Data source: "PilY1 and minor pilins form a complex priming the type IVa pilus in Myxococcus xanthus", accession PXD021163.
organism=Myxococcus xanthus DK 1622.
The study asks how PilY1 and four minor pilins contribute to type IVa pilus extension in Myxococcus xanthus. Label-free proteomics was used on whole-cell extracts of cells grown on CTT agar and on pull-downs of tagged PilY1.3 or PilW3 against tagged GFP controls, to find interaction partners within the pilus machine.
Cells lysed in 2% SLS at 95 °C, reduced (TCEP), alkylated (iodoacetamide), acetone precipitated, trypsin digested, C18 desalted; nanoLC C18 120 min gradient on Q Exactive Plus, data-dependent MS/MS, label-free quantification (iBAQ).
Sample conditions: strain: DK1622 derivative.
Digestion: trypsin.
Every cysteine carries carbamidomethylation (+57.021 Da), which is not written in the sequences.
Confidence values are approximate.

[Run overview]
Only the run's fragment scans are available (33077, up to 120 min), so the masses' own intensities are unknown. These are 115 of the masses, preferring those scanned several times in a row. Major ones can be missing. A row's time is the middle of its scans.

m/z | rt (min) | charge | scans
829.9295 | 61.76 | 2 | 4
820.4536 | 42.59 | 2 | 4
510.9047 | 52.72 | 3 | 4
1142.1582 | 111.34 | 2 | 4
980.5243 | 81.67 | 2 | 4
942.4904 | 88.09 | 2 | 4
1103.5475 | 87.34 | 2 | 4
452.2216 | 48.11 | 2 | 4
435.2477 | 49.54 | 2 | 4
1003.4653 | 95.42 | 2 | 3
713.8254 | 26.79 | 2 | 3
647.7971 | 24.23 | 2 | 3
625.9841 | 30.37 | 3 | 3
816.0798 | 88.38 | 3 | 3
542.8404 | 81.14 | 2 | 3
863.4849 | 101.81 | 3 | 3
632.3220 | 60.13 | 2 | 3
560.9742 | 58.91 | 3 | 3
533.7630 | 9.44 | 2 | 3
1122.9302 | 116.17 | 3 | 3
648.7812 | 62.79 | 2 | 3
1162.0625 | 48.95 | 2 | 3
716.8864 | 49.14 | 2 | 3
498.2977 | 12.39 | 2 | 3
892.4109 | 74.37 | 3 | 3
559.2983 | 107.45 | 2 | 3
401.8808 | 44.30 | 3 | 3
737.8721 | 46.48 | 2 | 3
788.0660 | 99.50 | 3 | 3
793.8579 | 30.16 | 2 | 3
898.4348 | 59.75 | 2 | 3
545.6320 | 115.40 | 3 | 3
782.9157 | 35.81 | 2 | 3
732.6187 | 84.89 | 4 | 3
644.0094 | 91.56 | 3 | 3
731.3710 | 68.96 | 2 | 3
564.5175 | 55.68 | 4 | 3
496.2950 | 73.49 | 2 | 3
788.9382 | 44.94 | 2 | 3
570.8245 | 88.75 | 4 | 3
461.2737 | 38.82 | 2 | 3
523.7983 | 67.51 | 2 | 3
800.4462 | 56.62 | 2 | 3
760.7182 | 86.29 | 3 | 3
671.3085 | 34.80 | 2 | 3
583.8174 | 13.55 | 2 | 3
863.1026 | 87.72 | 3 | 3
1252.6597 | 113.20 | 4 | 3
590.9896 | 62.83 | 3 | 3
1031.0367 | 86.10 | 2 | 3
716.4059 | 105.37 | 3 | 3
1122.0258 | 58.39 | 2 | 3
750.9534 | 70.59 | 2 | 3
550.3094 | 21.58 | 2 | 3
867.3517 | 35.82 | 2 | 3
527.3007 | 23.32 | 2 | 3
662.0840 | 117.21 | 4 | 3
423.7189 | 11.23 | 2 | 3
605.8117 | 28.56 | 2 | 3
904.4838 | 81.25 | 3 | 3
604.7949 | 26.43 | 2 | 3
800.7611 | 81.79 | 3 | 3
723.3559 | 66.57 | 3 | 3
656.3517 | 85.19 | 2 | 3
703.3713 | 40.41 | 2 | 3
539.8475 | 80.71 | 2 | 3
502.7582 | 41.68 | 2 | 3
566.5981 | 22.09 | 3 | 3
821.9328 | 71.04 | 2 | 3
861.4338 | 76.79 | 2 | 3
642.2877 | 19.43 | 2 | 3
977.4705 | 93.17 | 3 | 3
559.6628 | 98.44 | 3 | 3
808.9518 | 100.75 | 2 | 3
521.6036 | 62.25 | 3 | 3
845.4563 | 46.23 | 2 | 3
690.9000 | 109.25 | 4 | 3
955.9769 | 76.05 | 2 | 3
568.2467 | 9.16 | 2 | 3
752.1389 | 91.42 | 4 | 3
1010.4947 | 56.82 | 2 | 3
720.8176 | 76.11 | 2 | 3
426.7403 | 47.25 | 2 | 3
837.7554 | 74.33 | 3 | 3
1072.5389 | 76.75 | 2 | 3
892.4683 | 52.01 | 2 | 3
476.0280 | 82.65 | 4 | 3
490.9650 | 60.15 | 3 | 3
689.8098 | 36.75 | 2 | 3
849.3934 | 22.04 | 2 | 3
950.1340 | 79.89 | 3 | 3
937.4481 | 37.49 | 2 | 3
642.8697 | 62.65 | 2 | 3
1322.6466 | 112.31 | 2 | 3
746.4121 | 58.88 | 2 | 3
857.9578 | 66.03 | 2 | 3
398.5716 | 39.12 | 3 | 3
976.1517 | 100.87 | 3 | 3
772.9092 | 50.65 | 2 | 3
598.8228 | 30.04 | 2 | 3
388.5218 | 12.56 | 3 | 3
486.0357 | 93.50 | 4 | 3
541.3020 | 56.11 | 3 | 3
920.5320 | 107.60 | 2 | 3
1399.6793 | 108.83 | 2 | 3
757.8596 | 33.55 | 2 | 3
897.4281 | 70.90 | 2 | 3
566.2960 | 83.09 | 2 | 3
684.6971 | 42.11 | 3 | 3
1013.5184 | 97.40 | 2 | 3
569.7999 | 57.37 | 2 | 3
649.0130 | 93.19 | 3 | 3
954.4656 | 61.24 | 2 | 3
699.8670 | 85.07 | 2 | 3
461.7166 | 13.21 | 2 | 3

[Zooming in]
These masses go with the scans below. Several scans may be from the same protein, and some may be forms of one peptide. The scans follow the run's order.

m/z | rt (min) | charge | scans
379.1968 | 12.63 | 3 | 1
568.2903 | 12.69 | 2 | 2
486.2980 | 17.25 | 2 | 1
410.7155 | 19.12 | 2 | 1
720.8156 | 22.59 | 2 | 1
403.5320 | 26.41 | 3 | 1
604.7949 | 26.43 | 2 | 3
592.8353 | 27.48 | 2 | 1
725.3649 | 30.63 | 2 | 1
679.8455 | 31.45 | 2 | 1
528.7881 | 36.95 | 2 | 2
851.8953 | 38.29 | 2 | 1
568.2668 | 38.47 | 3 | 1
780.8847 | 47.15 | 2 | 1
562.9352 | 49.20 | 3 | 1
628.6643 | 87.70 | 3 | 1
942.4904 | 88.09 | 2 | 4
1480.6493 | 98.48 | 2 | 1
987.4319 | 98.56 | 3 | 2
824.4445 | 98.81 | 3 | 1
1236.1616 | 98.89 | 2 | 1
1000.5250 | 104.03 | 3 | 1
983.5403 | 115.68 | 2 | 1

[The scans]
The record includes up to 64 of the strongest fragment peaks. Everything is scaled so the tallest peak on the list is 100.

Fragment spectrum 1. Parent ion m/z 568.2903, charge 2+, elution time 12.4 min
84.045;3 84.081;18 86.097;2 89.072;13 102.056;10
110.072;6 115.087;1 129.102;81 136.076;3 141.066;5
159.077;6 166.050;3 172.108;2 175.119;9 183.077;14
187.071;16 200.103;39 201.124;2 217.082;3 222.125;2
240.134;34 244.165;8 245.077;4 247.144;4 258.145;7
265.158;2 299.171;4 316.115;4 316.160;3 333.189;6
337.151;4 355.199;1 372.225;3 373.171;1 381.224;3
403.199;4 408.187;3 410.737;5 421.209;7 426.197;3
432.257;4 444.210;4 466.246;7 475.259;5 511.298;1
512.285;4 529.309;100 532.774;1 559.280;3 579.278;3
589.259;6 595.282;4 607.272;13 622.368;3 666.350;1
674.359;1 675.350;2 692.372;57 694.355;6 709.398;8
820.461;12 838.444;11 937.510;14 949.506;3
Ion assignments: 175.119 is y1 +R, 333.189 is y3 +GT, 432.257 is y4 +V, 529.309 is y5 +P, 265.158 is y5++, 692.372 is y6 +Y, 820.461 is y7 +K, 410.737 is y7++, 949.506 is y8 +E, 475.259 is y8++, 532.774 is y9++ +D, 187.071 is b2 +AD, 316.115 is b3 +E, 444.210 is b4 +K, 607.272 is b5 +Y, 316.160 is y3-NH3, 511.298 is y5-H2O, 512.285 is y5-NH3, 674.359 is y6-H2O, 675.350 is y6-NH3, 426.197 is b4-H2O, 589.259 is b5-H2O, 159.077 is a2, 579.278 is a5, 559.280 is precursor-H2O++, 217.082 is int DE-CO, 240.134 is int EK-H2O, 245.077 is int DE, 258.145 is int EK, 355.199 is int PVGT, 373.171 is int DEK, 403.199 is int EKY-H2O, 421.209 is int EKY, 84.045 is Imm-E-H2O, 84.081 is Imm-K-NH3, 102.056 is Imm-E, 136.076 is Imm-Y
Ranking:
1. ADEKYPVGTR, almost certain
Source protein: Small ribosomal subunit protein bS1 (rpsA, Q1D5U8)
Looks chimeric with: AQVESGALHPK, charge 2, m/z 568.81; its peaks: 200.103 is b2, 244.165 is y2, 299.171 is b3, 381.224 is y3, 622.368 is y6, 709.398 is y7, 838.444 is y8, 937.510 is y9

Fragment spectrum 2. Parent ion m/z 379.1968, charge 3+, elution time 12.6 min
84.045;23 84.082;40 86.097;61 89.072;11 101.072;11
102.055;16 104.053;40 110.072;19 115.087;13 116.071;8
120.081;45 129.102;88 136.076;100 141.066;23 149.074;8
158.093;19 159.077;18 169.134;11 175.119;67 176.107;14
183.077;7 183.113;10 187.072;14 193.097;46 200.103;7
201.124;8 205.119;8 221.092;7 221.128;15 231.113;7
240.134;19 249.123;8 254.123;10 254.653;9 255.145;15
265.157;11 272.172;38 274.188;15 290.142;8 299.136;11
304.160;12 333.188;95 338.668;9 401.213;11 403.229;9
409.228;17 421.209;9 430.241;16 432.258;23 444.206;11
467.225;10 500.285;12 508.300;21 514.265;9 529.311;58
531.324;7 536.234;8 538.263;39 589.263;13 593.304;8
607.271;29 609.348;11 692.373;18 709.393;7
The same neutral mass as scan 1, in a different charge state and at about the same time. Recurring here: scan 1's b4, b5, y1, y3, y4, y5, y5++ and y6.
Ion assignments: 175.119 is y1 +R, 333.188 is y3 +GT, 432.258 is y4 +V, 529.311 is y5 +P, 265.157 is y5++, 692.373 is y6 +Y, 187.072 is b2 +AD, 444.206 is b4 +EK, 607.271 is b5 +Y, 158.093 is y1-NH3, 589.263 is b5-H2O, 159.077 is a2, 421.209 is int EKY, 536.234 is int DEKY, 84.045 is Imm-E-H2O, 84.082 is Imm-K-NH3, 102.055 is Imm-E, 136.076 is Imm-Y
Ranking:
1. ADEKYPVGTR, almost certain
Source protein: Small ribosomal subunit protein bS1 (rpsA, Q1D5U8)

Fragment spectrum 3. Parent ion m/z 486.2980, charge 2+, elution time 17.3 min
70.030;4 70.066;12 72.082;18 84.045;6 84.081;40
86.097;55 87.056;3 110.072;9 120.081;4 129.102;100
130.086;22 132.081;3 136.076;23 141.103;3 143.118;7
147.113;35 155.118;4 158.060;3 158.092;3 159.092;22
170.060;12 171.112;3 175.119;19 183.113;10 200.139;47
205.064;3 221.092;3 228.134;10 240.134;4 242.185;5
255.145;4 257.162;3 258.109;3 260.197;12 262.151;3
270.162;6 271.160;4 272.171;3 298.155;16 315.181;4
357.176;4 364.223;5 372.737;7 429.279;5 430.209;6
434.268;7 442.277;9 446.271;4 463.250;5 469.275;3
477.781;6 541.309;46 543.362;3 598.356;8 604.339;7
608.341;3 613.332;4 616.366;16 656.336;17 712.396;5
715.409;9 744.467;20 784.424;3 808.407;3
Ion assignments: 147.113 is y1 +K, 260.197 is y2 +L, 616.366 is y6, 744.467 is y7 +K, 372.737 is y7++, 429.279 is y8++ +L, 228.134 is b2 +NL, 613.332 is b6, 712.396 is b7 +V, 129.102 is y1-H2O, 130.086 is y1-NH3, 242.185 is y2-H2O, 598.356 is y6-H2O, 364.223 is y7-NH3++, 87.056 is a1, 200.139 is a2, 477.781 is precursor-NH3++, 258.109 is int EGA, 357.176 is int EGAV, 72.082 is Imm-V, 84.045 is Imm-E-H2O, 84.081 is Imm-K-NH3, 86.097 is Imm-L/I
Ranking:
1. NLKEGAVLK, almost certain
Source protein: Small ribosomal subunit protein bS1 (rpsA, Q1D5U8)

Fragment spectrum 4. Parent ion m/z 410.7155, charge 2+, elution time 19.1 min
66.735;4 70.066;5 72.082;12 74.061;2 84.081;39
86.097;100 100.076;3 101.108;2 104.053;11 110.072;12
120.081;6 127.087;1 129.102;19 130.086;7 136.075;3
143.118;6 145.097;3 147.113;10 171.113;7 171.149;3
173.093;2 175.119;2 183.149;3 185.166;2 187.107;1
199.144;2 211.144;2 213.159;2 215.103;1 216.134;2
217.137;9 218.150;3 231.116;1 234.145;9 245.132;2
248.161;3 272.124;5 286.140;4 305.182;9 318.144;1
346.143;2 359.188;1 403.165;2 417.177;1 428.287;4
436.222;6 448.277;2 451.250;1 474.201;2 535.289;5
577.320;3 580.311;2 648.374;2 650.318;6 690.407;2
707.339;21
Ion assignments: 147.113 is y1 +K, 234.145 is y2 +S, 305.182 is y3 +A, 436.222 is y4 +M, 535.289 is y5 +V, 650.318 is y6 +D, 707.339 is y7 +G, 171.113 is b2 +LG, 286.140 is b3 +D, 129.102 is y1-H2O, 130.086 is y1-NH3, 216.134 is y2-H2O, 143.118 is a2, 187.107 is int DV-CO, 215.103 is int DV, 231.116 is int VM, 272.124 is int GDV, 346.143 is int DVM, 403.165 is int GDVM, 417.177 is int DVMA, 72.082 is Imm-V, 84.081 is Imm-K-NH3, 86.097 is Imm-L/I, 101.108 is Imm-K, 104.053 is Imm-M
Ranking:
1. LGDVMASK, almost certain
Source protein: Small ribosomal subunit protein bS1 (rpsA, Q1D5U8)

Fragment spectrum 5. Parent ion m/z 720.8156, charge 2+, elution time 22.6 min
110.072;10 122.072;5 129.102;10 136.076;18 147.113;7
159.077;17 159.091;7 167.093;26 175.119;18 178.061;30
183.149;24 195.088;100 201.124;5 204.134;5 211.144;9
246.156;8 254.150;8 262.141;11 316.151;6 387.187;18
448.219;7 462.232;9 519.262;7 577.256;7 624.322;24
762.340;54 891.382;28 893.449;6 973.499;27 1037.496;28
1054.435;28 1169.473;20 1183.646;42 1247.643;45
Ion assignments: 175.119 is y1 +R, 246.156 is y2 +A, 462.232 is y4 +SE, 577.256 is y5 +D, 762.340 is y7 +GQ, 891.382 is y8 +E, 1054.435 is y9 +Y, 1169.473 is y10 +D, 159.077 is b2 +AS, 387.187 is b4 +LD, 254.150 is b3-H2O, 316.151 is int SLD, 136.076 is Imm-Y
Ranking:
1. ASLDYEGQDSEAR, almost certain
Source protein: NAD glycohydrolase translocation F5/8 type C domain-containing protein (MXAN_2312, Q1D9Z1)

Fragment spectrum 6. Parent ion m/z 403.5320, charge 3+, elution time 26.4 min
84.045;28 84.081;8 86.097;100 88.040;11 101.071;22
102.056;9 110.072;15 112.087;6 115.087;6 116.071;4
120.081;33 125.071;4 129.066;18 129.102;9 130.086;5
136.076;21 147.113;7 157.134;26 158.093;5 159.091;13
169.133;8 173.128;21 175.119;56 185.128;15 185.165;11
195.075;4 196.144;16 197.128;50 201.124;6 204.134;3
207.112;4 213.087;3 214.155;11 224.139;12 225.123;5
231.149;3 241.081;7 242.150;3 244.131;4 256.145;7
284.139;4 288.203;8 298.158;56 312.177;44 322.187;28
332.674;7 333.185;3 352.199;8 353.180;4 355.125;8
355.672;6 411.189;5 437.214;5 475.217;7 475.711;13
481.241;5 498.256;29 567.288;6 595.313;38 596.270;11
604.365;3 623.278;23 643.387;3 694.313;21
Ion assignments: 175.119 is y1 +R, 312.177 is y2 +H, 498.256 is y3 +W, 595.313 is y4 +P, 298.158 is y4++, 355.672 is y5++ +D, 242.150 is b2 +QI, 158.093 is y1-NH3, 411.189 is y6-H2O++, 475.217 is y7-H2O++, 475.711 is y7-NH3++, 224.139 is b2-H2O, 225.123 is b2-NH3, 352.199 is b3-H2O, 353.180 is b3-NH3, 481.241 is b4-H2O, 596.270 is b5-H2O, 101.071 is a1, 214.155 is a2, 213.087 is int DP, 256.145 is int PW-CO, 284.139 is int PW, 84.045 is Imm-E-H2O, 86.097 is Imm-L/I, 88.040 is Imm-D, 102.056 is Imm-E, 110.072 is Imm-H, 112.087 is Imm-R-NH3, 159.091 is Imm-W
Ranking:
1. QIQEDPWHR, almost certain
Source protein: Small ribosomal subunit protein bS1 (rpsA, Q1D5U8)

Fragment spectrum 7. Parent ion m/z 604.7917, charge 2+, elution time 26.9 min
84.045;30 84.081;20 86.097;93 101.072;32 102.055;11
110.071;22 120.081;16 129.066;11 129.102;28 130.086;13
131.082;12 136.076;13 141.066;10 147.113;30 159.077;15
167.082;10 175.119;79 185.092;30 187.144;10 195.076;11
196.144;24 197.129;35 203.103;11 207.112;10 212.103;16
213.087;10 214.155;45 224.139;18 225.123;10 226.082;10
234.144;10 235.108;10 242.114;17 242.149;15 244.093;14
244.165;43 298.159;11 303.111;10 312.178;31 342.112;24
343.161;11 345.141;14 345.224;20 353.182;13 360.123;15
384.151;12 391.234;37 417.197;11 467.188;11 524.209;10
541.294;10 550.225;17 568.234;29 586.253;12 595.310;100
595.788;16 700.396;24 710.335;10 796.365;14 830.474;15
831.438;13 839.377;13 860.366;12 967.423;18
Same neutral mass as scan 6, in a different charge state. Recurring here: that scan's b2, y1, y2, y4 and y4++.
Ion assignments: 175.119 is y1 +R, 312.178 is y2 +H, 595.310 is y4 +PW, 298.159 is y4++, 710.335 is y5 +D, 839.377 is y6 +E, 242.149 is b2 +QI, 224.139 is b2-H2O, 225.123 is b2-NH3, 353.182 is b3-NH3, 101.072 is a1, 214.155 is a2, 595.788 is precursor-H2O++, 84.045 is Imm-E-H2O, 86.097 is Imm-L/I, 102.055 is Imm-E, 110.071 is Imm-H
Ranking:
1. QIQEDPWHR, almost certain
Source protein: Small ribosomal subunit protein bS1 (rpsA, Q1D5U8)

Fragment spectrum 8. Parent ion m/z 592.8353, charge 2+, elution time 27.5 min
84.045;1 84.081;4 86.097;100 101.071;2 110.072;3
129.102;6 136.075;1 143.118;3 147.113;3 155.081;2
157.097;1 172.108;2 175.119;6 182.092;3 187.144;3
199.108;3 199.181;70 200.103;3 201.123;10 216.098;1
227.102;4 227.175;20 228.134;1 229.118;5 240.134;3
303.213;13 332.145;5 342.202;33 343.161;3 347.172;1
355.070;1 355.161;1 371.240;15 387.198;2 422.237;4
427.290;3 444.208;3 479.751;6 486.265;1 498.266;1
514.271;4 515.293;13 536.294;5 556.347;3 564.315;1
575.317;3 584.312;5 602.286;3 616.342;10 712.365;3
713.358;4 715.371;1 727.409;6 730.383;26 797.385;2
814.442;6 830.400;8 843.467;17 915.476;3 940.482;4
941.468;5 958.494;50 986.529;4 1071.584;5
Ion assignments: 147.113 is y1 +K, 303.213 is y2 +R, 515.293 is y4 +PD, 616.342 is y5 +T, 730.383 is y6 +N, 843.467 is y7 +I, 422.237 is y7++, 958.494 is y8 +D, 479.751 is y8++, 1071.584 is y9 +I, 536.294 is y9++, 227.175 is b2 +II, 342.202 is b3 +D, 129.102 is y1-H2O, 498.266 is y4-NH3, 713.358 is y6-NH3, 940.482 is y8-H2O, 941.468 is y8-NH3, 199.181 is a2, 199.108 is int TP, 201.123 is int ID-CO, 216.098 is int NT, 228.134 is int IN, 229.118 is int ID, 343.161 is int DIN, 444.208 is int DINT, 84.081 is Imm-K-NH3, 86.097 is Imm-L/I
Ranking:
1. IIDINTPDRK, almost certain
Source protein: Small ribosomal subunit protein bS1 (rpsA, Q1D5U8)
Looks chimeric with: QAATSGALDPVR, charge 2, m/z 593.31; its peaks: 175.119 is y1, 200.103 is b2, 371.240 is y3, 486.265 is y4, 727.409 is y7, 814.442 is y8, 986.529 is y10

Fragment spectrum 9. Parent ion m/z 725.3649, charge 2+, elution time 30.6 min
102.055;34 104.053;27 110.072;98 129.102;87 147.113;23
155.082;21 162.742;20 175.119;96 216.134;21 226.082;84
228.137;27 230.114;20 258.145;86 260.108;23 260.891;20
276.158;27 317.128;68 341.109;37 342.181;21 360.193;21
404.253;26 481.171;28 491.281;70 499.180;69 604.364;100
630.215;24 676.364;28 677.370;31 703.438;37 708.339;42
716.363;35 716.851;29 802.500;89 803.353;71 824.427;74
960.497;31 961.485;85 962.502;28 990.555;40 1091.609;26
Ion assignments: 147.113 is y1 +K, 276.158 is y2 +E, 404.253 is y3 +K, 491.281 is y4 +S, 604.364 is y5 +L, 703.438 is y6 +V, 802.500 is y7 +V, 990.555 is y9 +GM, 1091.609 is y10 +T, 129.102 is y1-H2O, 258.145 is y2-H2O, 226.082 is b2-H2O, 341.109 is b3-H2O, 499.180 is b5-H2O, 630.215 is b6-H2O, 102.055 is a1, 716.363 is precursor-H2O++, 716.851 is precursor-NH3++, 216.134 is int SK, 104.053 is Imm-M
Ranking:
1. ENDTGMVVLSKEK, almost certain
Source protein: Small ribosomal subunit protein bS1 (rpsA, Q1D5U8)

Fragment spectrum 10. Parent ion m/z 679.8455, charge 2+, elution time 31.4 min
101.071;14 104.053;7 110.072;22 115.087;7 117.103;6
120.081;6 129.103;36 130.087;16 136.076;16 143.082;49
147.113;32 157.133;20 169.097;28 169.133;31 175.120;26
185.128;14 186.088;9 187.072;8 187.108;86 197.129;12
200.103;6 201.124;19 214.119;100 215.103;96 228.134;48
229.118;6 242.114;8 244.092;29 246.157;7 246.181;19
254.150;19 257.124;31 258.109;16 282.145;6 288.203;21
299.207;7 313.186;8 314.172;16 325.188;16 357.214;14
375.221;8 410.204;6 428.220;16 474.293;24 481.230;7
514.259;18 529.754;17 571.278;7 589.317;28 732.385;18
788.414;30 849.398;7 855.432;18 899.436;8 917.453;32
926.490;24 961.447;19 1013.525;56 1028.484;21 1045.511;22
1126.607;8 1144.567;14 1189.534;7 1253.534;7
Ion assignments: 147.113 is y1 +K, 246.181 is y2 +V, 375.221 is y3 +E, 474.293 is y4 +V, 589.317 is y5 +D, 788.414 is y7 +AQ, 917.453 is y8 +E, 1045.511 is y9 +Q, 1144.567 is y10 +V, 215.103 is b2 +DV, 314.172 is b3 +V, 571.278 is b5 +QE, 129.103 is y1-H2O, 130.087 is y1-NH3, 357.214 is y3-H2O, 899.436 is y8-H2O, 1028.484 is y9-NH3, 514.259 is y9-H2O++, 187.108 is a2, 101.071 is Imm-Q
Ranking:
1. DVVQEAQDVEVK, almost certain
Source protein: Small ribosomal subunit protein bS1 (rpsA, Q1D5U8)

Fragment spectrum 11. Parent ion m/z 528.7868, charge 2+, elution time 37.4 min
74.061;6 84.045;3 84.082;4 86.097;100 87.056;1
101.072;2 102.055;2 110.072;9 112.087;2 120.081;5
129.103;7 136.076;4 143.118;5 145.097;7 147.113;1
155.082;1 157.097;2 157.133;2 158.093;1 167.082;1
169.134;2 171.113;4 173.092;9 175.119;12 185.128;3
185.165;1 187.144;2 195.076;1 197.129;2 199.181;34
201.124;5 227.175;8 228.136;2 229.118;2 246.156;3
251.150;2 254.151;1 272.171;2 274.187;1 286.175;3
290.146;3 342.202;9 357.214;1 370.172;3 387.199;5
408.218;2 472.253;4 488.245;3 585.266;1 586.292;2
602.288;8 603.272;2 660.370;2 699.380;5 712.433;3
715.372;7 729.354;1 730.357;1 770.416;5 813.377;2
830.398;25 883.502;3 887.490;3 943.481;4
Compared with scan 8, this peptide measures about 128.10 Da lighter. Recurring here: that scan's b2 and b3. Shifted by that mass: scan 8's y2 to 175.119 (y1 here), y4 to 387.199 (y3 here), y5 to 488.245 (y4 here), y6 to 602.288 (y5 here), y7 to 715.372 (y6 here).
Ion assignments: 175.119 is y1 +R, 290.146 is y2 +D, 387.199 is y3 +P, 488.245 is y4 +T, 602.288 is y5 +N, 715.372 is y6 +I, 830.398 is y7 +D, 943.481 is y8 +I, 227.175 is b2 +II, 342.202 is b3 +D, 158.093 is y1-NH3, 370.172 is y3-NH3, 585.266 is y5-NH3, 813.377 is y7-NH3, 199.181 is a2, 201.124 is int ID-CO, 228.136 is int IN, 229.118 is int ID, 74.061 is Imm-T, 86.097 is Imm-L/I, 87.056 is Imm-N, 112.087 is Imm-R-NH3
Ranking:
1. IIDINTPDR, almost certain
Source protein: Small ribosomal subunit protein bS1 (rpsA, Q1D5U8)

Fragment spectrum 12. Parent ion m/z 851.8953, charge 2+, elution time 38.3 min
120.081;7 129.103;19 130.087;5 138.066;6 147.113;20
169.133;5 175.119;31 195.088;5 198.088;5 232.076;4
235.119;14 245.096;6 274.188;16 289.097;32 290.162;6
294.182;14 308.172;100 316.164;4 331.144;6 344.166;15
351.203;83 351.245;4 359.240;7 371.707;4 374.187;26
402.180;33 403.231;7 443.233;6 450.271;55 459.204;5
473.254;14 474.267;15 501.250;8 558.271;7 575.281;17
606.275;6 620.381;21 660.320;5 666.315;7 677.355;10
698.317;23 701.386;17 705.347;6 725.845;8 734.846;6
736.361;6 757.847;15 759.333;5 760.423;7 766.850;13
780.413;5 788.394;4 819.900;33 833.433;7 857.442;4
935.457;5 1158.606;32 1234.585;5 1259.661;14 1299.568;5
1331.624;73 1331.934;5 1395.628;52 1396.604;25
Ion assignments: 175.119 is y1 +R, 274.188 is y2 +V, 403.231 is y3 +E, 575.281 is y5 +GD, 788.394 is y7 +NV, 935.457 is y8 +F, 606.275 is y10++ +EM[+15.9949], 1395.628 is y12 +PS, 698.317 is y12++, 766.850 is y13++ +H, 308.172 is b3 +IGH, 1331.624 is y12-CH4SO, 666.315 is y12-CH4SO++, 734.846 is y13-CH4SO++, 757.847 is y13-H2O++, 290.162 is b3-H2O, 819.900 is precursor-CH4SO++, 120.081 is Imm-F
Ranking:
1. IGHPSEM[+15.9949]FNVGDEVR, almost certain
Source protein: Small ribosomal subunit protein bS1 (rpsA, Q1D5U8)

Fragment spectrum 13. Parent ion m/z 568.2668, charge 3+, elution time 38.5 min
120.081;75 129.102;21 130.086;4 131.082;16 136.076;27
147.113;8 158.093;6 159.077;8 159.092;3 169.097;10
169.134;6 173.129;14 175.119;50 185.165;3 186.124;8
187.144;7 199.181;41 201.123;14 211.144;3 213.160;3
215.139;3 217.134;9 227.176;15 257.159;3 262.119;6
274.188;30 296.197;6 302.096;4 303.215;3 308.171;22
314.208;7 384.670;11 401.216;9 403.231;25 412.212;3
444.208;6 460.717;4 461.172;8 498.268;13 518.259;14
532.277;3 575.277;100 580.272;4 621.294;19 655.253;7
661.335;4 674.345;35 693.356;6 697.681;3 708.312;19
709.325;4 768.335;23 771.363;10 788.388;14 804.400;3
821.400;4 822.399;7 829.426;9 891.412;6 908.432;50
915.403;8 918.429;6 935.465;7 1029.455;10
The same neutral mass as scan 12, in a different charge state and at about the same time. Shared peaks include that scan's b3, y1, y2, y3, y5, y7 and y8.
Ion assignments: 175.119 is y1 +R, 274.188 is y2 +V, 403.231 is y3 +E, 518.259 is y4 +D, 575.277 is y5 +G, 674.345 is y6 +V, 788.388 is y7 +N, 935.465 is y8 +F, 308.171 is b3 +IGH, 621.294 is b6 +PSE, 768.335 is b7 +M[+15.9949], 384.670 is b7++, 915.403 is b8 +F, 1029.455 is b9 +N, 158.093 is y1-NH3, 257.159 is y2-NH3, 771.363 is y7-NH3, 918.429 is y8-NH3, 262.119 is int FN, 302.096 is int GDE, 461.172 is int PSEM[+15.9949], 120.081 is Imm-F
Ranking:
1. IGHPSEM[+15.9949]FNVGDEVR, almost certain
Source protein: Small ribosomal subunit protein bS1 (rpsA, Q1D5U8)

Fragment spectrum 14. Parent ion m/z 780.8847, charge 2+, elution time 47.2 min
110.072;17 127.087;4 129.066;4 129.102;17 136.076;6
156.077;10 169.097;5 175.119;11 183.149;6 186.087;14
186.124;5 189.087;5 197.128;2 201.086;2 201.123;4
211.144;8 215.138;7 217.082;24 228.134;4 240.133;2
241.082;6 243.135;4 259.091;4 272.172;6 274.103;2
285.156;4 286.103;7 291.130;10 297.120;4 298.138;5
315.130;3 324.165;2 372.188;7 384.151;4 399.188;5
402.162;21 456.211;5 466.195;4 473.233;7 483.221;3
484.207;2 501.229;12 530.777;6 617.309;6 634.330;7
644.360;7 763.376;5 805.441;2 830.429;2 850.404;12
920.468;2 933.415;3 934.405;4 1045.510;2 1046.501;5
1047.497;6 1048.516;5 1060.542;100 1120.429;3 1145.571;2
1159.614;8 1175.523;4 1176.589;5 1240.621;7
Ion assignments: 175.119 is y1 +R, 272.172 is y2 +P, 634.330 is y5 +FTN, 763.376 is y6 +E, 850.404 is y7 +S, 1060.542 is y9 +PI, 530.777 is y9++, 1159.614 is y10 +V, 217.082 is b2 +SE, 274.103 is b3 +G, 402.162 is b4 +Q, 501.229 is b5 +V, 617.309 is y5-NH3, 384.151 is b4-H2O, 483.221 is b5-H2O, 484.207 is b5-NH3, 189.087 is a2, 473.233 is a5, 183.149 is int PI-CO, 186.087 is int GQ, 197.128 is int VP, 201.123 is int IS, 211.144 is int PI, 228.134 is int QV, 285.156 is int GQV, 297.120 is int EGQ-H2O, 315.130 is int EGQ
Ranking:
1. SEGQVPISEFTNPR, almost certain
Source protein: Small ribosomal subunit protein bS1 (rpsA, Q1D5U8)

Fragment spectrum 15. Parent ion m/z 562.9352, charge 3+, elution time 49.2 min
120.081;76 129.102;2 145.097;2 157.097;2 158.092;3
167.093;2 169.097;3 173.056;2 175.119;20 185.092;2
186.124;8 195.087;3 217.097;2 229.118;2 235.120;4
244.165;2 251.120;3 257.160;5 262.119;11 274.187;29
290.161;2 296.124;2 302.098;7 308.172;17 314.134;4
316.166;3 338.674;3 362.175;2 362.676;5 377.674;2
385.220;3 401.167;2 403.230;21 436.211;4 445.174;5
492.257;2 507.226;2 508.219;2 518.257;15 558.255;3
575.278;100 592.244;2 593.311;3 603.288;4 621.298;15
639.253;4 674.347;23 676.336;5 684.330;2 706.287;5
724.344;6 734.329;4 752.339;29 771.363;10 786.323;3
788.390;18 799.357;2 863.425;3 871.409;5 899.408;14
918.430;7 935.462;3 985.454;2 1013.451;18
Relative to scan 12, the neutral mass is about 15.99 Da lighter. Recurring here: scan 12's b3, y1, y2, y3, y5, y7 and y8.
Ion assignments: 175.119 is y1 +R, 274.187 is y2 +V, 403.230 is y3 +E, 518.257 is y4 +D, 575.278 is y5 +G, 674.347 is y6 +V, 788.390 is y7 +N, 935.462 is y8 +F, 308.172 is b3 +IGH, 492.257 is b5 +PS, 621.298 is b6 +E, 752.339 is b7 +M, 899.408 is b8 +F, 1013.451 is b9 +N, 507.226 is b9++, 158.092 is y1-NH3, 257.160 is y2-NH3, 385.220 is y3-H2O, 251.120 is y4-NH3++, 558.255 is y5-NH3, 771.363 is y7-NH3, 918.430 is y8-NH3, 290.161 is b3-H2O, 603.288 is b6-H2O, 734.329 is b7-H2O, 724.344 is a7, 871.409 is a8, 985.454 is a9, 129.102 is int VG-CO, 157.097 is int VG, 167.093 is int GH-CO, 173.056 is int GD, 185.092 is int PS, 195.087 is int GH, 229.118 is int EV, 235.120 is int HP, 262.119 is int FN, 296.124 is int PSE-H2O, 302.098 is int GDE, 314.134 is int PSE, 401.167 is int VGDE, 445.174 is int PSEM, 592.244 is int PSEMF, 706.287 is int PSEMFN, 120.081 is Imm-F
Ranking:
1. IGHPSEMFNVGDEVR, almost certain
Source protein: Small ribosomal subunit protein bS1 (rpsA, Q1D5U8)

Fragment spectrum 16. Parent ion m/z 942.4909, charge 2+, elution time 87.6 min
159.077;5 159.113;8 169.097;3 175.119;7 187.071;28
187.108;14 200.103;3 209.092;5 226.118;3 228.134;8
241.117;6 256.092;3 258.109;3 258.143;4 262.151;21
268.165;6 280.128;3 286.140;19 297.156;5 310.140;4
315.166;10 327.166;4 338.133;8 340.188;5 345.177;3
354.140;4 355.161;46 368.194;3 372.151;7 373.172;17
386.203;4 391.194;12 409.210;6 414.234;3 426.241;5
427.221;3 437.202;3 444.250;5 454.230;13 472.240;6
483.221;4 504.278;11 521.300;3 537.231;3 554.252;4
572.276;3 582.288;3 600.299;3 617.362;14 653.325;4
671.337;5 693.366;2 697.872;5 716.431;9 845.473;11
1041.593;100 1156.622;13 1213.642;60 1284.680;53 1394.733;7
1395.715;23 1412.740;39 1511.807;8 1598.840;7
Ion assignments: 175.119 is y1 +R, 262.151 is y2 +S, 391.194 is y3 +E, 504.278 is y4 +L, 617.362 is y5 +L, 716.431 is y6 +V, 845.473 is y7 +E, 1041.593 is y9 +PV, 521.300 is y9++, 1156.622 is y10 +D, 1213.642 is y11 +G, 1284.680 is y12 +A, 1412.740 is y13 +Q, 1511.807 is y14 +V, 1598.840 is y15 +S, 187.071 is b2 +GE, 286.140 is b3 +V, 373.172 is b4 +S, 472.240 is b5 +V, 600.299 is b6 +Q, 671.337 is b7 +A, 1394.733 is y13-H2O, 1395.715 is y13-NH3, 697.872 is y13-H2O++, 355.161 is b4-H2O, 454.230 is b5-H2O, 582.288 is b6-H2O, 653.325 is b7-H2O, 159.077 is a2, 258.143 is a3, 345.177 is a4, 159.113 is int VS-CO, 169.097 is int VS-H2O, 187.108 is int VS, 200.103 is int QA, 228.134 is int VQ, 297.156 is int SVQ-H2O, 315.166 is int SVQ, 372.151 is int QAGD, 386.203 is int SVQA, 414.234 is int VSVQ
Ranking:
1. GEVSVQAGDPVEVLLESR, almost certain
Source protein: Small ribosomal subunit protein bS1 (rpsA, Q1D5U8)

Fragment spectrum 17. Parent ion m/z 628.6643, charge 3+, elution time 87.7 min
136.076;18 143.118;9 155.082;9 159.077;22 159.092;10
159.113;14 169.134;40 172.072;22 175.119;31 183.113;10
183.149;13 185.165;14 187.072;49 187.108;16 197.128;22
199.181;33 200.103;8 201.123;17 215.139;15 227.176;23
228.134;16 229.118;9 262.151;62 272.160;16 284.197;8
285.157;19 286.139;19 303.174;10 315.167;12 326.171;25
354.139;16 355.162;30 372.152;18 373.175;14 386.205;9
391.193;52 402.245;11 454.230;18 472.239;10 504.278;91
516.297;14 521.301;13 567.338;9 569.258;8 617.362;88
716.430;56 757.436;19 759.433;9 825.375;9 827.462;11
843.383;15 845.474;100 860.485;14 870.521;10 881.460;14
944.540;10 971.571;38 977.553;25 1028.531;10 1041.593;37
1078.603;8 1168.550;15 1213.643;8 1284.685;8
The same neutral mass as scan 16, at another charge and at about the same time. The peaks in common include scan 16's y4, y5, y6, y7, y9, y9++, y11 and y12.
Ion assignments: 175.119 is y1 +R, 262.151 is y2 +S, 391.193 is y3 +E, 504.278 is y4 +L, 617.362 is y5 +L, 716.430 is y6 +V, 845.474 is y7 +E, 944.540 is y8 +V, 1041.593 is y9 +P, 521.301 is y9++, 1213.643 is y11 +GD, 1284.685 is y12 +A, 187.072 is b2 +GE, 286.139 is b3 +V, 373.175 is b4 +S, 472.239 is b5 +V, 843.383 is b9, 1168.550 is b12 +PVE, 827.462 is y7-H2O, 355.162 is b4-H2O, 454.230 is b5-H2O, 825.375 is b9-H2O, 159.077 is a2, 159.113 is int VS-CO, 169.134 is int PV-CO, 187.108 is int VS, 197.128 is int PV, 199.181 is int LL-CO, 200.103 is int QA, 201.123 is int EV-CO, 227.176 is int LL, 228.134 is int VQ, 229.118 is int EV, 315.167 is int SVQ, 326.171 is int PVE, 372.152 is int QAGD, 386.205 is int SVQA
Ranking:
1. GEVSVQAGDPVEVLLESR, almost certain
Source protein: Small ribosomal subunit protein bS1 (rpsA, Q1D5U8)

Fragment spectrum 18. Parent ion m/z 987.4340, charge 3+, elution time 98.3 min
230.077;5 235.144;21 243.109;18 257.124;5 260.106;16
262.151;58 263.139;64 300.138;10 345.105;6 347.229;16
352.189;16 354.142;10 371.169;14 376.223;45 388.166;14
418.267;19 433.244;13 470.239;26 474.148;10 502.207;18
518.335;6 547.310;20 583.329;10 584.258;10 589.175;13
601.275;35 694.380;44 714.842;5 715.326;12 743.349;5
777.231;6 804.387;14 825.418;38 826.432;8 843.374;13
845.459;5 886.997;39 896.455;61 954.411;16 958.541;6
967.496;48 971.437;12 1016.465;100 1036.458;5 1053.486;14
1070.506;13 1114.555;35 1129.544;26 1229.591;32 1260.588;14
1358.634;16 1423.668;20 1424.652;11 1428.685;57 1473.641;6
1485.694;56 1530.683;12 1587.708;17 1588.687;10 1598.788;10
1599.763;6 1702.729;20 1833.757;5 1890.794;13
Ion assignments: 347.229 is y3 +SLK, 418.267 is y4 +A, 547.310 is y5 +E, 694.380 is y6 +F, 825.418 is y7 +M, 896.455 is y8 +A, 967.496 is y9 +A, 1114.555 is y10 +F, 1229.591 is y11 +D, 1358.634 is y12 +E, 1473.641 is y13 +D, 1530.683 is y14 +G, 1587.708 is y15 +G, 1702.729 is y16 +D, 1833.757 is y17 +M, 1890.794 is y18 +G, 260.106 is b2 +MQ, 388.166 is b3 +Q, 502.207 is b4 +N, 601.275 is b5 +V, 715.326 is b6 +N, 843.374 is b7 +Q, 971.437 is b8 +Q, 1070.506 is b9 +V, 584.258 is b5-NH3, 954.411 is b8-NH3, 1053.486 is b9-NH3, 230.077 is int DGG, 243.109 is int QN, 257.124 is int QQ, 345.105 is int DGGD, 371.169 is int QQN, 470.239 is int QQNV
Ranking:
1. MQQNVNQQVGMDGGDEDFAAMFEASLK, almost certain
Source protein: Small ribosomal subunit protein bS1 (rpsA, Q1D5U8)

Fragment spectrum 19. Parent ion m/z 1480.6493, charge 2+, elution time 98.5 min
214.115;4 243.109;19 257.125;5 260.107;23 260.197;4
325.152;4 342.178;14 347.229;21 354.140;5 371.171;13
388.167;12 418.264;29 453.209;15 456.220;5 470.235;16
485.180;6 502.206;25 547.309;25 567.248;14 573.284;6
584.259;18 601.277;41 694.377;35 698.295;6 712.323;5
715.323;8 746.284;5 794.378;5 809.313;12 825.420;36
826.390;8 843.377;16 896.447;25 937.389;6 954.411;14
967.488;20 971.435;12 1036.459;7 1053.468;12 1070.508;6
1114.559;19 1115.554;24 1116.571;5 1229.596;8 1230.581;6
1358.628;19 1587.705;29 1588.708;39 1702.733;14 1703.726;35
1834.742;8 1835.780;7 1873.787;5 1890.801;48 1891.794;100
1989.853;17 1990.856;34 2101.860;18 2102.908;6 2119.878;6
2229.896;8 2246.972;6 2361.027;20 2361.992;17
The same neutral mass as scan 18, in a different charge state and at about the same time. Shared peaks include that scan's y8, y9, y10, y11, y12, y15, y16 and y18.
Ion assignments: 260.197 is y2 +LK, 347.229 is y3 +S, 418.264 is y4 +A, 547.309 is y5 +E, 694.377 is y6 +F, 825.420 is y7 +M, 896.447 is y8 +A, 967.488 is y9 +A, 1114.559 is y10 +F, 1229.596 is y11 +D, 1358.628 is y12 +E, 1587.705 is y15 +GGD, 1702.733 is y16 +D, 1890.801 is y18 +GM, 1989.853 is y19 +V, 260.107 is b2 +MQ, 388.167 is b3 +Q, 502.206 is b4 +N, 601.277 is b5 +V, 715.323 is b6 +N, 843.377 is b7 +Q, 971.435 is b8 +Q, 1070.508 is b9 +V, 1873.787 is y18-NH3, 937.389 is y18-NH3++, 485.180 is b4-NH3, 584.259 is b5-NH3, 698.295 is b6-NH3, 954.411 is b8-NH3, 1053.468 is b9-NH3, 573.284 is a5, 243.109 is int QN, 257.125 is int QQ, 342.178 is int QNV, 371.171 is int QQN, 456.220 is int QNVN, 470.235 is int QQNV, 1115.554 is y10 iso1, 1588.708 is y15 iso1, 1891.794 is y18 iso1, 1990.856 is y19 iso1
Ranking:
1. MQQNVNQQVGMDGGDEDFAAMFEASLK, almost certain
Source protein: Small ribosomal subunit protein bS1 (rpsA, Q1D5U8)

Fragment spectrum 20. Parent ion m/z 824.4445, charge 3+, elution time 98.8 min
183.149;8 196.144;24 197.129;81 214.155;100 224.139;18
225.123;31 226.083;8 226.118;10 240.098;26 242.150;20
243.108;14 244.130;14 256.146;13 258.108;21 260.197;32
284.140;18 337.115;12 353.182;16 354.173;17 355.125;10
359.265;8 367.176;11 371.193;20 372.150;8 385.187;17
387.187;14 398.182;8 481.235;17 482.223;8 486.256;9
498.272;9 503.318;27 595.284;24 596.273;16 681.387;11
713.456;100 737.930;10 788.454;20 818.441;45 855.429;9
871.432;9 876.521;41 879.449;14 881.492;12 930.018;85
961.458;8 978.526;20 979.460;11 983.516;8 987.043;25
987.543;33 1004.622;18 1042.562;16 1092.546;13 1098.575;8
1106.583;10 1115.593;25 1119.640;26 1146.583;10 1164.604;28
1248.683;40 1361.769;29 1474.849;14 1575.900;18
Ion assignments: 260.197 is y2 +IK, 359.265 is y3 +V, 503.318 is y5 +GS, 713.456 is y7 +PI, 876.521 is y8 +Y, 1004.622 is y9 +K, 1119.640 is y10 +D, 1248.683 is y11 +E, 1361.769 is y12 +L, 681.387 is y12++, 1474.849 is y13 +L, 737.930 is y13++, 1575.900 is y14 +T, 788.454 is y14++, 881.492 is y15++ +W, 930.018 is y16++ +P, 987.043 is y17++ +N, 1115.593 is y19++ +EQ, 242.150 is b2 +QI, 371.193 is b3 +E, 978.526 is y17-NH3++, 1042.562 is y18-NH3++, 224.139 is b2-H2O, 225.123 is b2-NH3, 353.182 is b3-H2O, 482.223 is b4-NH3, 595.284 is b5-H2O, 596.273 is b5-NH3, 979.460 is b8-H2O, 1092.546 is b9-H2O, 871.432 is b14-NH3++, 214.155 is a2, 818.441 is precursor-H2O+++, 240.098 is int EQ-H2O, 243.108 is int QN, 244.130 is int DK, 256.146 is int PW-CO, 258.108 is int EQ, 284.140 is int PW, 367.176 is int PWT-H2O, 372.150 is int EQN, 385.187 is int PWT, 398.182 is int NPW, 486.256 is int LEDK, 498.272 is int PWTL, 987.543 is y17++ iso1
Ranking:
1. QIEQNPWTLLEDKYPIGSVIK, almost certain
Source protein: Small ribosomal subunit protein bS1 (rpsA, Q1D5U8)

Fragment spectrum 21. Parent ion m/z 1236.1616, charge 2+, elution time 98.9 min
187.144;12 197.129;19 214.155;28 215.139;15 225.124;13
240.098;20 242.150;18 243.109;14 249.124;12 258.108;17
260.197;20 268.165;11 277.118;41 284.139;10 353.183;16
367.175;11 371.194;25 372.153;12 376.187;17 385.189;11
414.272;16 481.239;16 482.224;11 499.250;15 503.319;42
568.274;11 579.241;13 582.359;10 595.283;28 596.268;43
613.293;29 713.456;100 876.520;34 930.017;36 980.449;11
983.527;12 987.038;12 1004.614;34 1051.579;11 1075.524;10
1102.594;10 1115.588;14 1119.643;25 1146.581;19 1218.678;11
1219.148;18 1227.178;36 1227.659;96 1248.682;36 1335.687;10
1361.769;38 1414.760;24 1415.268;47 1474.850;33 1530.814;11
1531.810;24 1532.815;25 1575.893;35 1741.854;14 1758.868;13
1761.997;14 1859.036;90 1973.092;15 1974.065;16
The same neutral mass as scan 20, at another charge and at about the same time. The peaks in common include that scan's y10, y11, y12, y13, y14, y16++, y17++ and y19++.
Ion assignments: 260.197 is y2 +IK, 503.319 is y5 +GSV, 713.456 is y7 +PI, 876.520 is y8 +Y, 1004.614 is y9 +K, 1119.643 is y10 +D, 1248.682 is y11 +E, 1361.769 is y12 +L, 1474.850 is y13 +L, 1575.893 is y14 +T, 1761.997 is y15 +W, 1859.036 is y16 +P, 930.017 is y16++, 1973.092 is y17 +N, 987.038 is y17++, 1115.588 is y19++ +EQ, 242.150 is b2 +QI, 371.194 is b3 +E, 499.250 is b4 +Q, 613.293 is b5 +N, 1758.868 is b14, 225.124 is b2-NH3, 353.183 is b3-H2O, 481.239 is b4-H2O, 482.224 is b4-NH3, 595.283 is b5-H2O, 596.268 is b5-NH3, 980.449 is b8-NH3, 1741.854 is b14-NH3, 214.155 is a2, 1227.659 is precursor-NH3++, 187.144 is int TL-CO, 197.129 is int TL-H2O, 215.139 is int TL, 240.098 is int EQ-H2O, 243.109 is int QN, 258.108 is int EQ, 268.165 is int PIG, 284.139 is int PW, 367.175 is int PWT-H2O, 372.153 is int EQN, 385.189 is int PWT
Ranking:
1. QIEQNPWTLLEDKYPIGSVIK, almost certain
Source protein: Small ribosomal subunit protein bS1 (rpsA, Q1D5U8)

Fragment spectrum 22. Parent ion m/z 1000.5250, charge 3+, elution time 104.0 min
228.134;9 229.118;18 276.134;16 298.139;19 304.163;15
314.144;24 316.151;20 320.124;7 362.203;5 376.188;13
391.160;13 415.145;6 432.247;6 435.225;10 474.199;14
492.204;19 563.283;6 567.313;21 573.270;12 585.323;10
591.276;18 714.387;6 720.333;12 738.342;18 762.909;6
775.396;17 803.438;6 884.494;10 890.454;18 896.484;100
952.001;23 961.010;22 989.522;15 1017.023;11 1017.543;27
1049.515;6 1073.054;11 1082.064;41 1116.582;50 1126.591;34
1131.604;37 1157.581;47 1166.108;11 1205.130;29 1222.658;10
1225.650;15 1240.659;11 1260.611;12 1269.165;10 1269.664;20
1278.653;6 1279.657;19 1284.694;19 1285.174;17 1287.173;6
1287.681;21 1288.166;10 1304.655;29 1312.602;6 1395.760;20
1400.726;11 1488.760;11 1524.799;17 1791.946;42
Ion assignments: 304.163 is y2 +ER, 803.438 is y6, 890.454 is y7 +S, 989.522 is y8 +V, 1126.591 is y9 +H, 1225.650 is y10 +V, 1395.760 is y12 +GL, 1524.799 is y13 +E, 762.909 is y13++, 1791.946 is y16 +PGI, 896.484 is y16++, 961.010 is y17++ +E, 1017.543 is y18++ +I, 1082.064 is y19++ +E, 1131.604 is y20++ +V, 1205.130 is y21++ +F, 1240.659 is y22++ +A, 1269.165 is y23++ +G, 316.151 is b3 +VTD, 591.276 is b6 +FGA, 738.342 is b7 +F, 952.001 is y17-H2O++, 1073.054 is y19-H2O++, 298.139 is b3-H2O, 573.270 is b6-H2O, 720.333 is b7-H2O, 563.283 is a6, 229.118 is int VE, 276.134 is int FGA, 320.124 is int DFG, 376.188 is int FVE, 391.160 is int DFGA, 567.313 is int PGIEGL, 1269.664 is y23++ iso1
Ranking:
1. VTDFGAFVEIEPGIEGLVHVSELKEER, highly likely
Source protein: Small ribosomal subunit protein bS1 (rpsA, Q1D5U8)

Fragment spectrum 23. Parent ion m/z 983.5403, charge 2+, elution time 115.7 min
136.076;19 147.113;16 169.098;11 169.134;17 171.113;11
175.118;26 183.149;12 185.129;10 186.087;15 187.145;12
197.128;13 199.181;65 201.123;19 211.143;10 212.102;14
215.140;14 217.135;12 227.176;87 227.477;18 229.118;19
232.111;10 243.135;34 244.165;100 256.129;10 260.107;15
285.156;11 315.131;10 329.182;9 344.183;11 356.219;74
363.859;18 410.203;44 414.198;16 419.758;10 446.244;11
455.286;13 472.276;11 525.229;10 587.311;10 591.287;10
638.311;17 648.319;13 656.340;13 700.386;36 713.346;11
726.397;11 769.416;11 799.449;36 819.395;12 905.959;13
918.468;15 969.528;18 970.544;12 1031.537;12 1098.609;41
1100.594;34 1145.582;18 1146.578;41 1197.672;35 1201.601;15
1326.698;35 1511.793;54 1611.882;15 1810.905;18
Ion assignments: 147.113 is y1 +K, 244.165 is y2 +P, 472.276 is y4 +ID, 700.386 is y6 +LD, 799.449 is y7 +V, 1098.609 is y10 +EAV, 1197.672 is y11 +V, 1511.793 is y14 +GQE, 227.176 is b2 +IL, 356.219 is b3 +E, 455.286 is b4 +V, 769.416 is b7 +GQE, 199.181 is a2, 171.113 is int AV, 186.087 is int GQ, 201.123 is int EV-CO, 215.140 is int LE-CO, 229.118 is int EV, 243.135 is int LE, 285.156 is int VGQ, 315.131 is int GQE, 414.198 is int EVGQ
Ranking:
1. ILEVGQEVEAVVLDIDPK, almost certain
Source protein: Small ribosomal subunit protein bS1 (rpsA, Q1D5U8)

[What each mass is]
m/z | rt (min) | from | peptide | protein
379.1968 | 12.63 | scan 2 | ADEKYPVGTR | rpsA
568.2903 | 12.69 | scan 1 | ADEKYPVGTR | rpsA
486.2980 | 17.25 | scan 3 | NLKEGAVLK | rpsA
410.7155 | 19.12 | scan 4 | LGDVMASK | rpsA
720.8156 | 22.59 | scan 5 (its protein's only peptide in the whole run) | ASLDYEGQDSEAR | NAD glycohydrolase translocation F5/8 type C domain-containing protein (Q1D9Z1) (rests on one peptide)
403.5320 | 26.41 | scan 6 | QIQEDPWHR | rpsA
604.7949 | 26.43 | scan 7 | QIQEDPWHR | rpsA
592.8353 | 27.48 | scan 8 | IIDINTPDRK | rpsA
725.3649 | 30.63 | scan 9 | ENDTGMVVLSKEK | rpsA
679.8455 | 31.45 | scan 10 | DVVQEAQDVEVK | rpsA
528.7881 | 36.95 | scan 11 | IIDINTPDR | rpsA
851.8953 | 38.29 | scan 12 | IGHPSEM[+15.9949]FNVGDEVR | rpsA
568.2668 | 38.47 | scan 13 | IGHPSEM[+15.9949]FNVGDEVR | rpsA
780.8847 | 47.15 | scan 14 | SEGQVPISEFTNPR | rpsA
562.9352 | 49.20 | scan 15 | IGHPSEMFNVGDEVR | rpsA
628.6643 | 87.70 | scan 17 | GEVSVQAGDPVEVLLESR | rpsA
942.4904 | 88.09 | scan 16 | GEVSVQAGDPVEVLLESR | rpsA
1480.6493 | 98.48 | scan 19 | MQQNVNQQVGMDGGDEDFAAMFEASLK | rpsA
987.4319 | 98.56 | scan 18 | MQQNVNQQVGMDGGDEDFAAMFEASLK | rpsA
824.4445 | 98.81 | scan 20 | QIEQNPWTLLEDKYPIGSVIK | rpsA
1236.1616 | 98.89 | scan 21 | QIEQNPWTLLEDKYPIGSVIK | rpsA
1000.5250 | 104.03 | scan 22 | VTDFGAFVEIEPGIEGLVHVSELKEER | rpsA
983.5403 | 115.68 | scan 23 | ILEVGQEVEAVVLDIDPK | rpsA

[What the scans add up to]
- Scans 1, 2, 3, 4, 6, 7, 8, 9, 10, 11, 12, 13, 14, 15, 16, 17, 18, 19, 20, 21, 22 and 23: 15 peptides of Small ribosomal subunit protein bS1 (rpsA, Q1D5U8). These scans cover residues 1-27, 61-105, 204-212, 244-258, 277-295, 337-354, 364-384, 477-503, 509-530 and 560-567 of its 570 residues.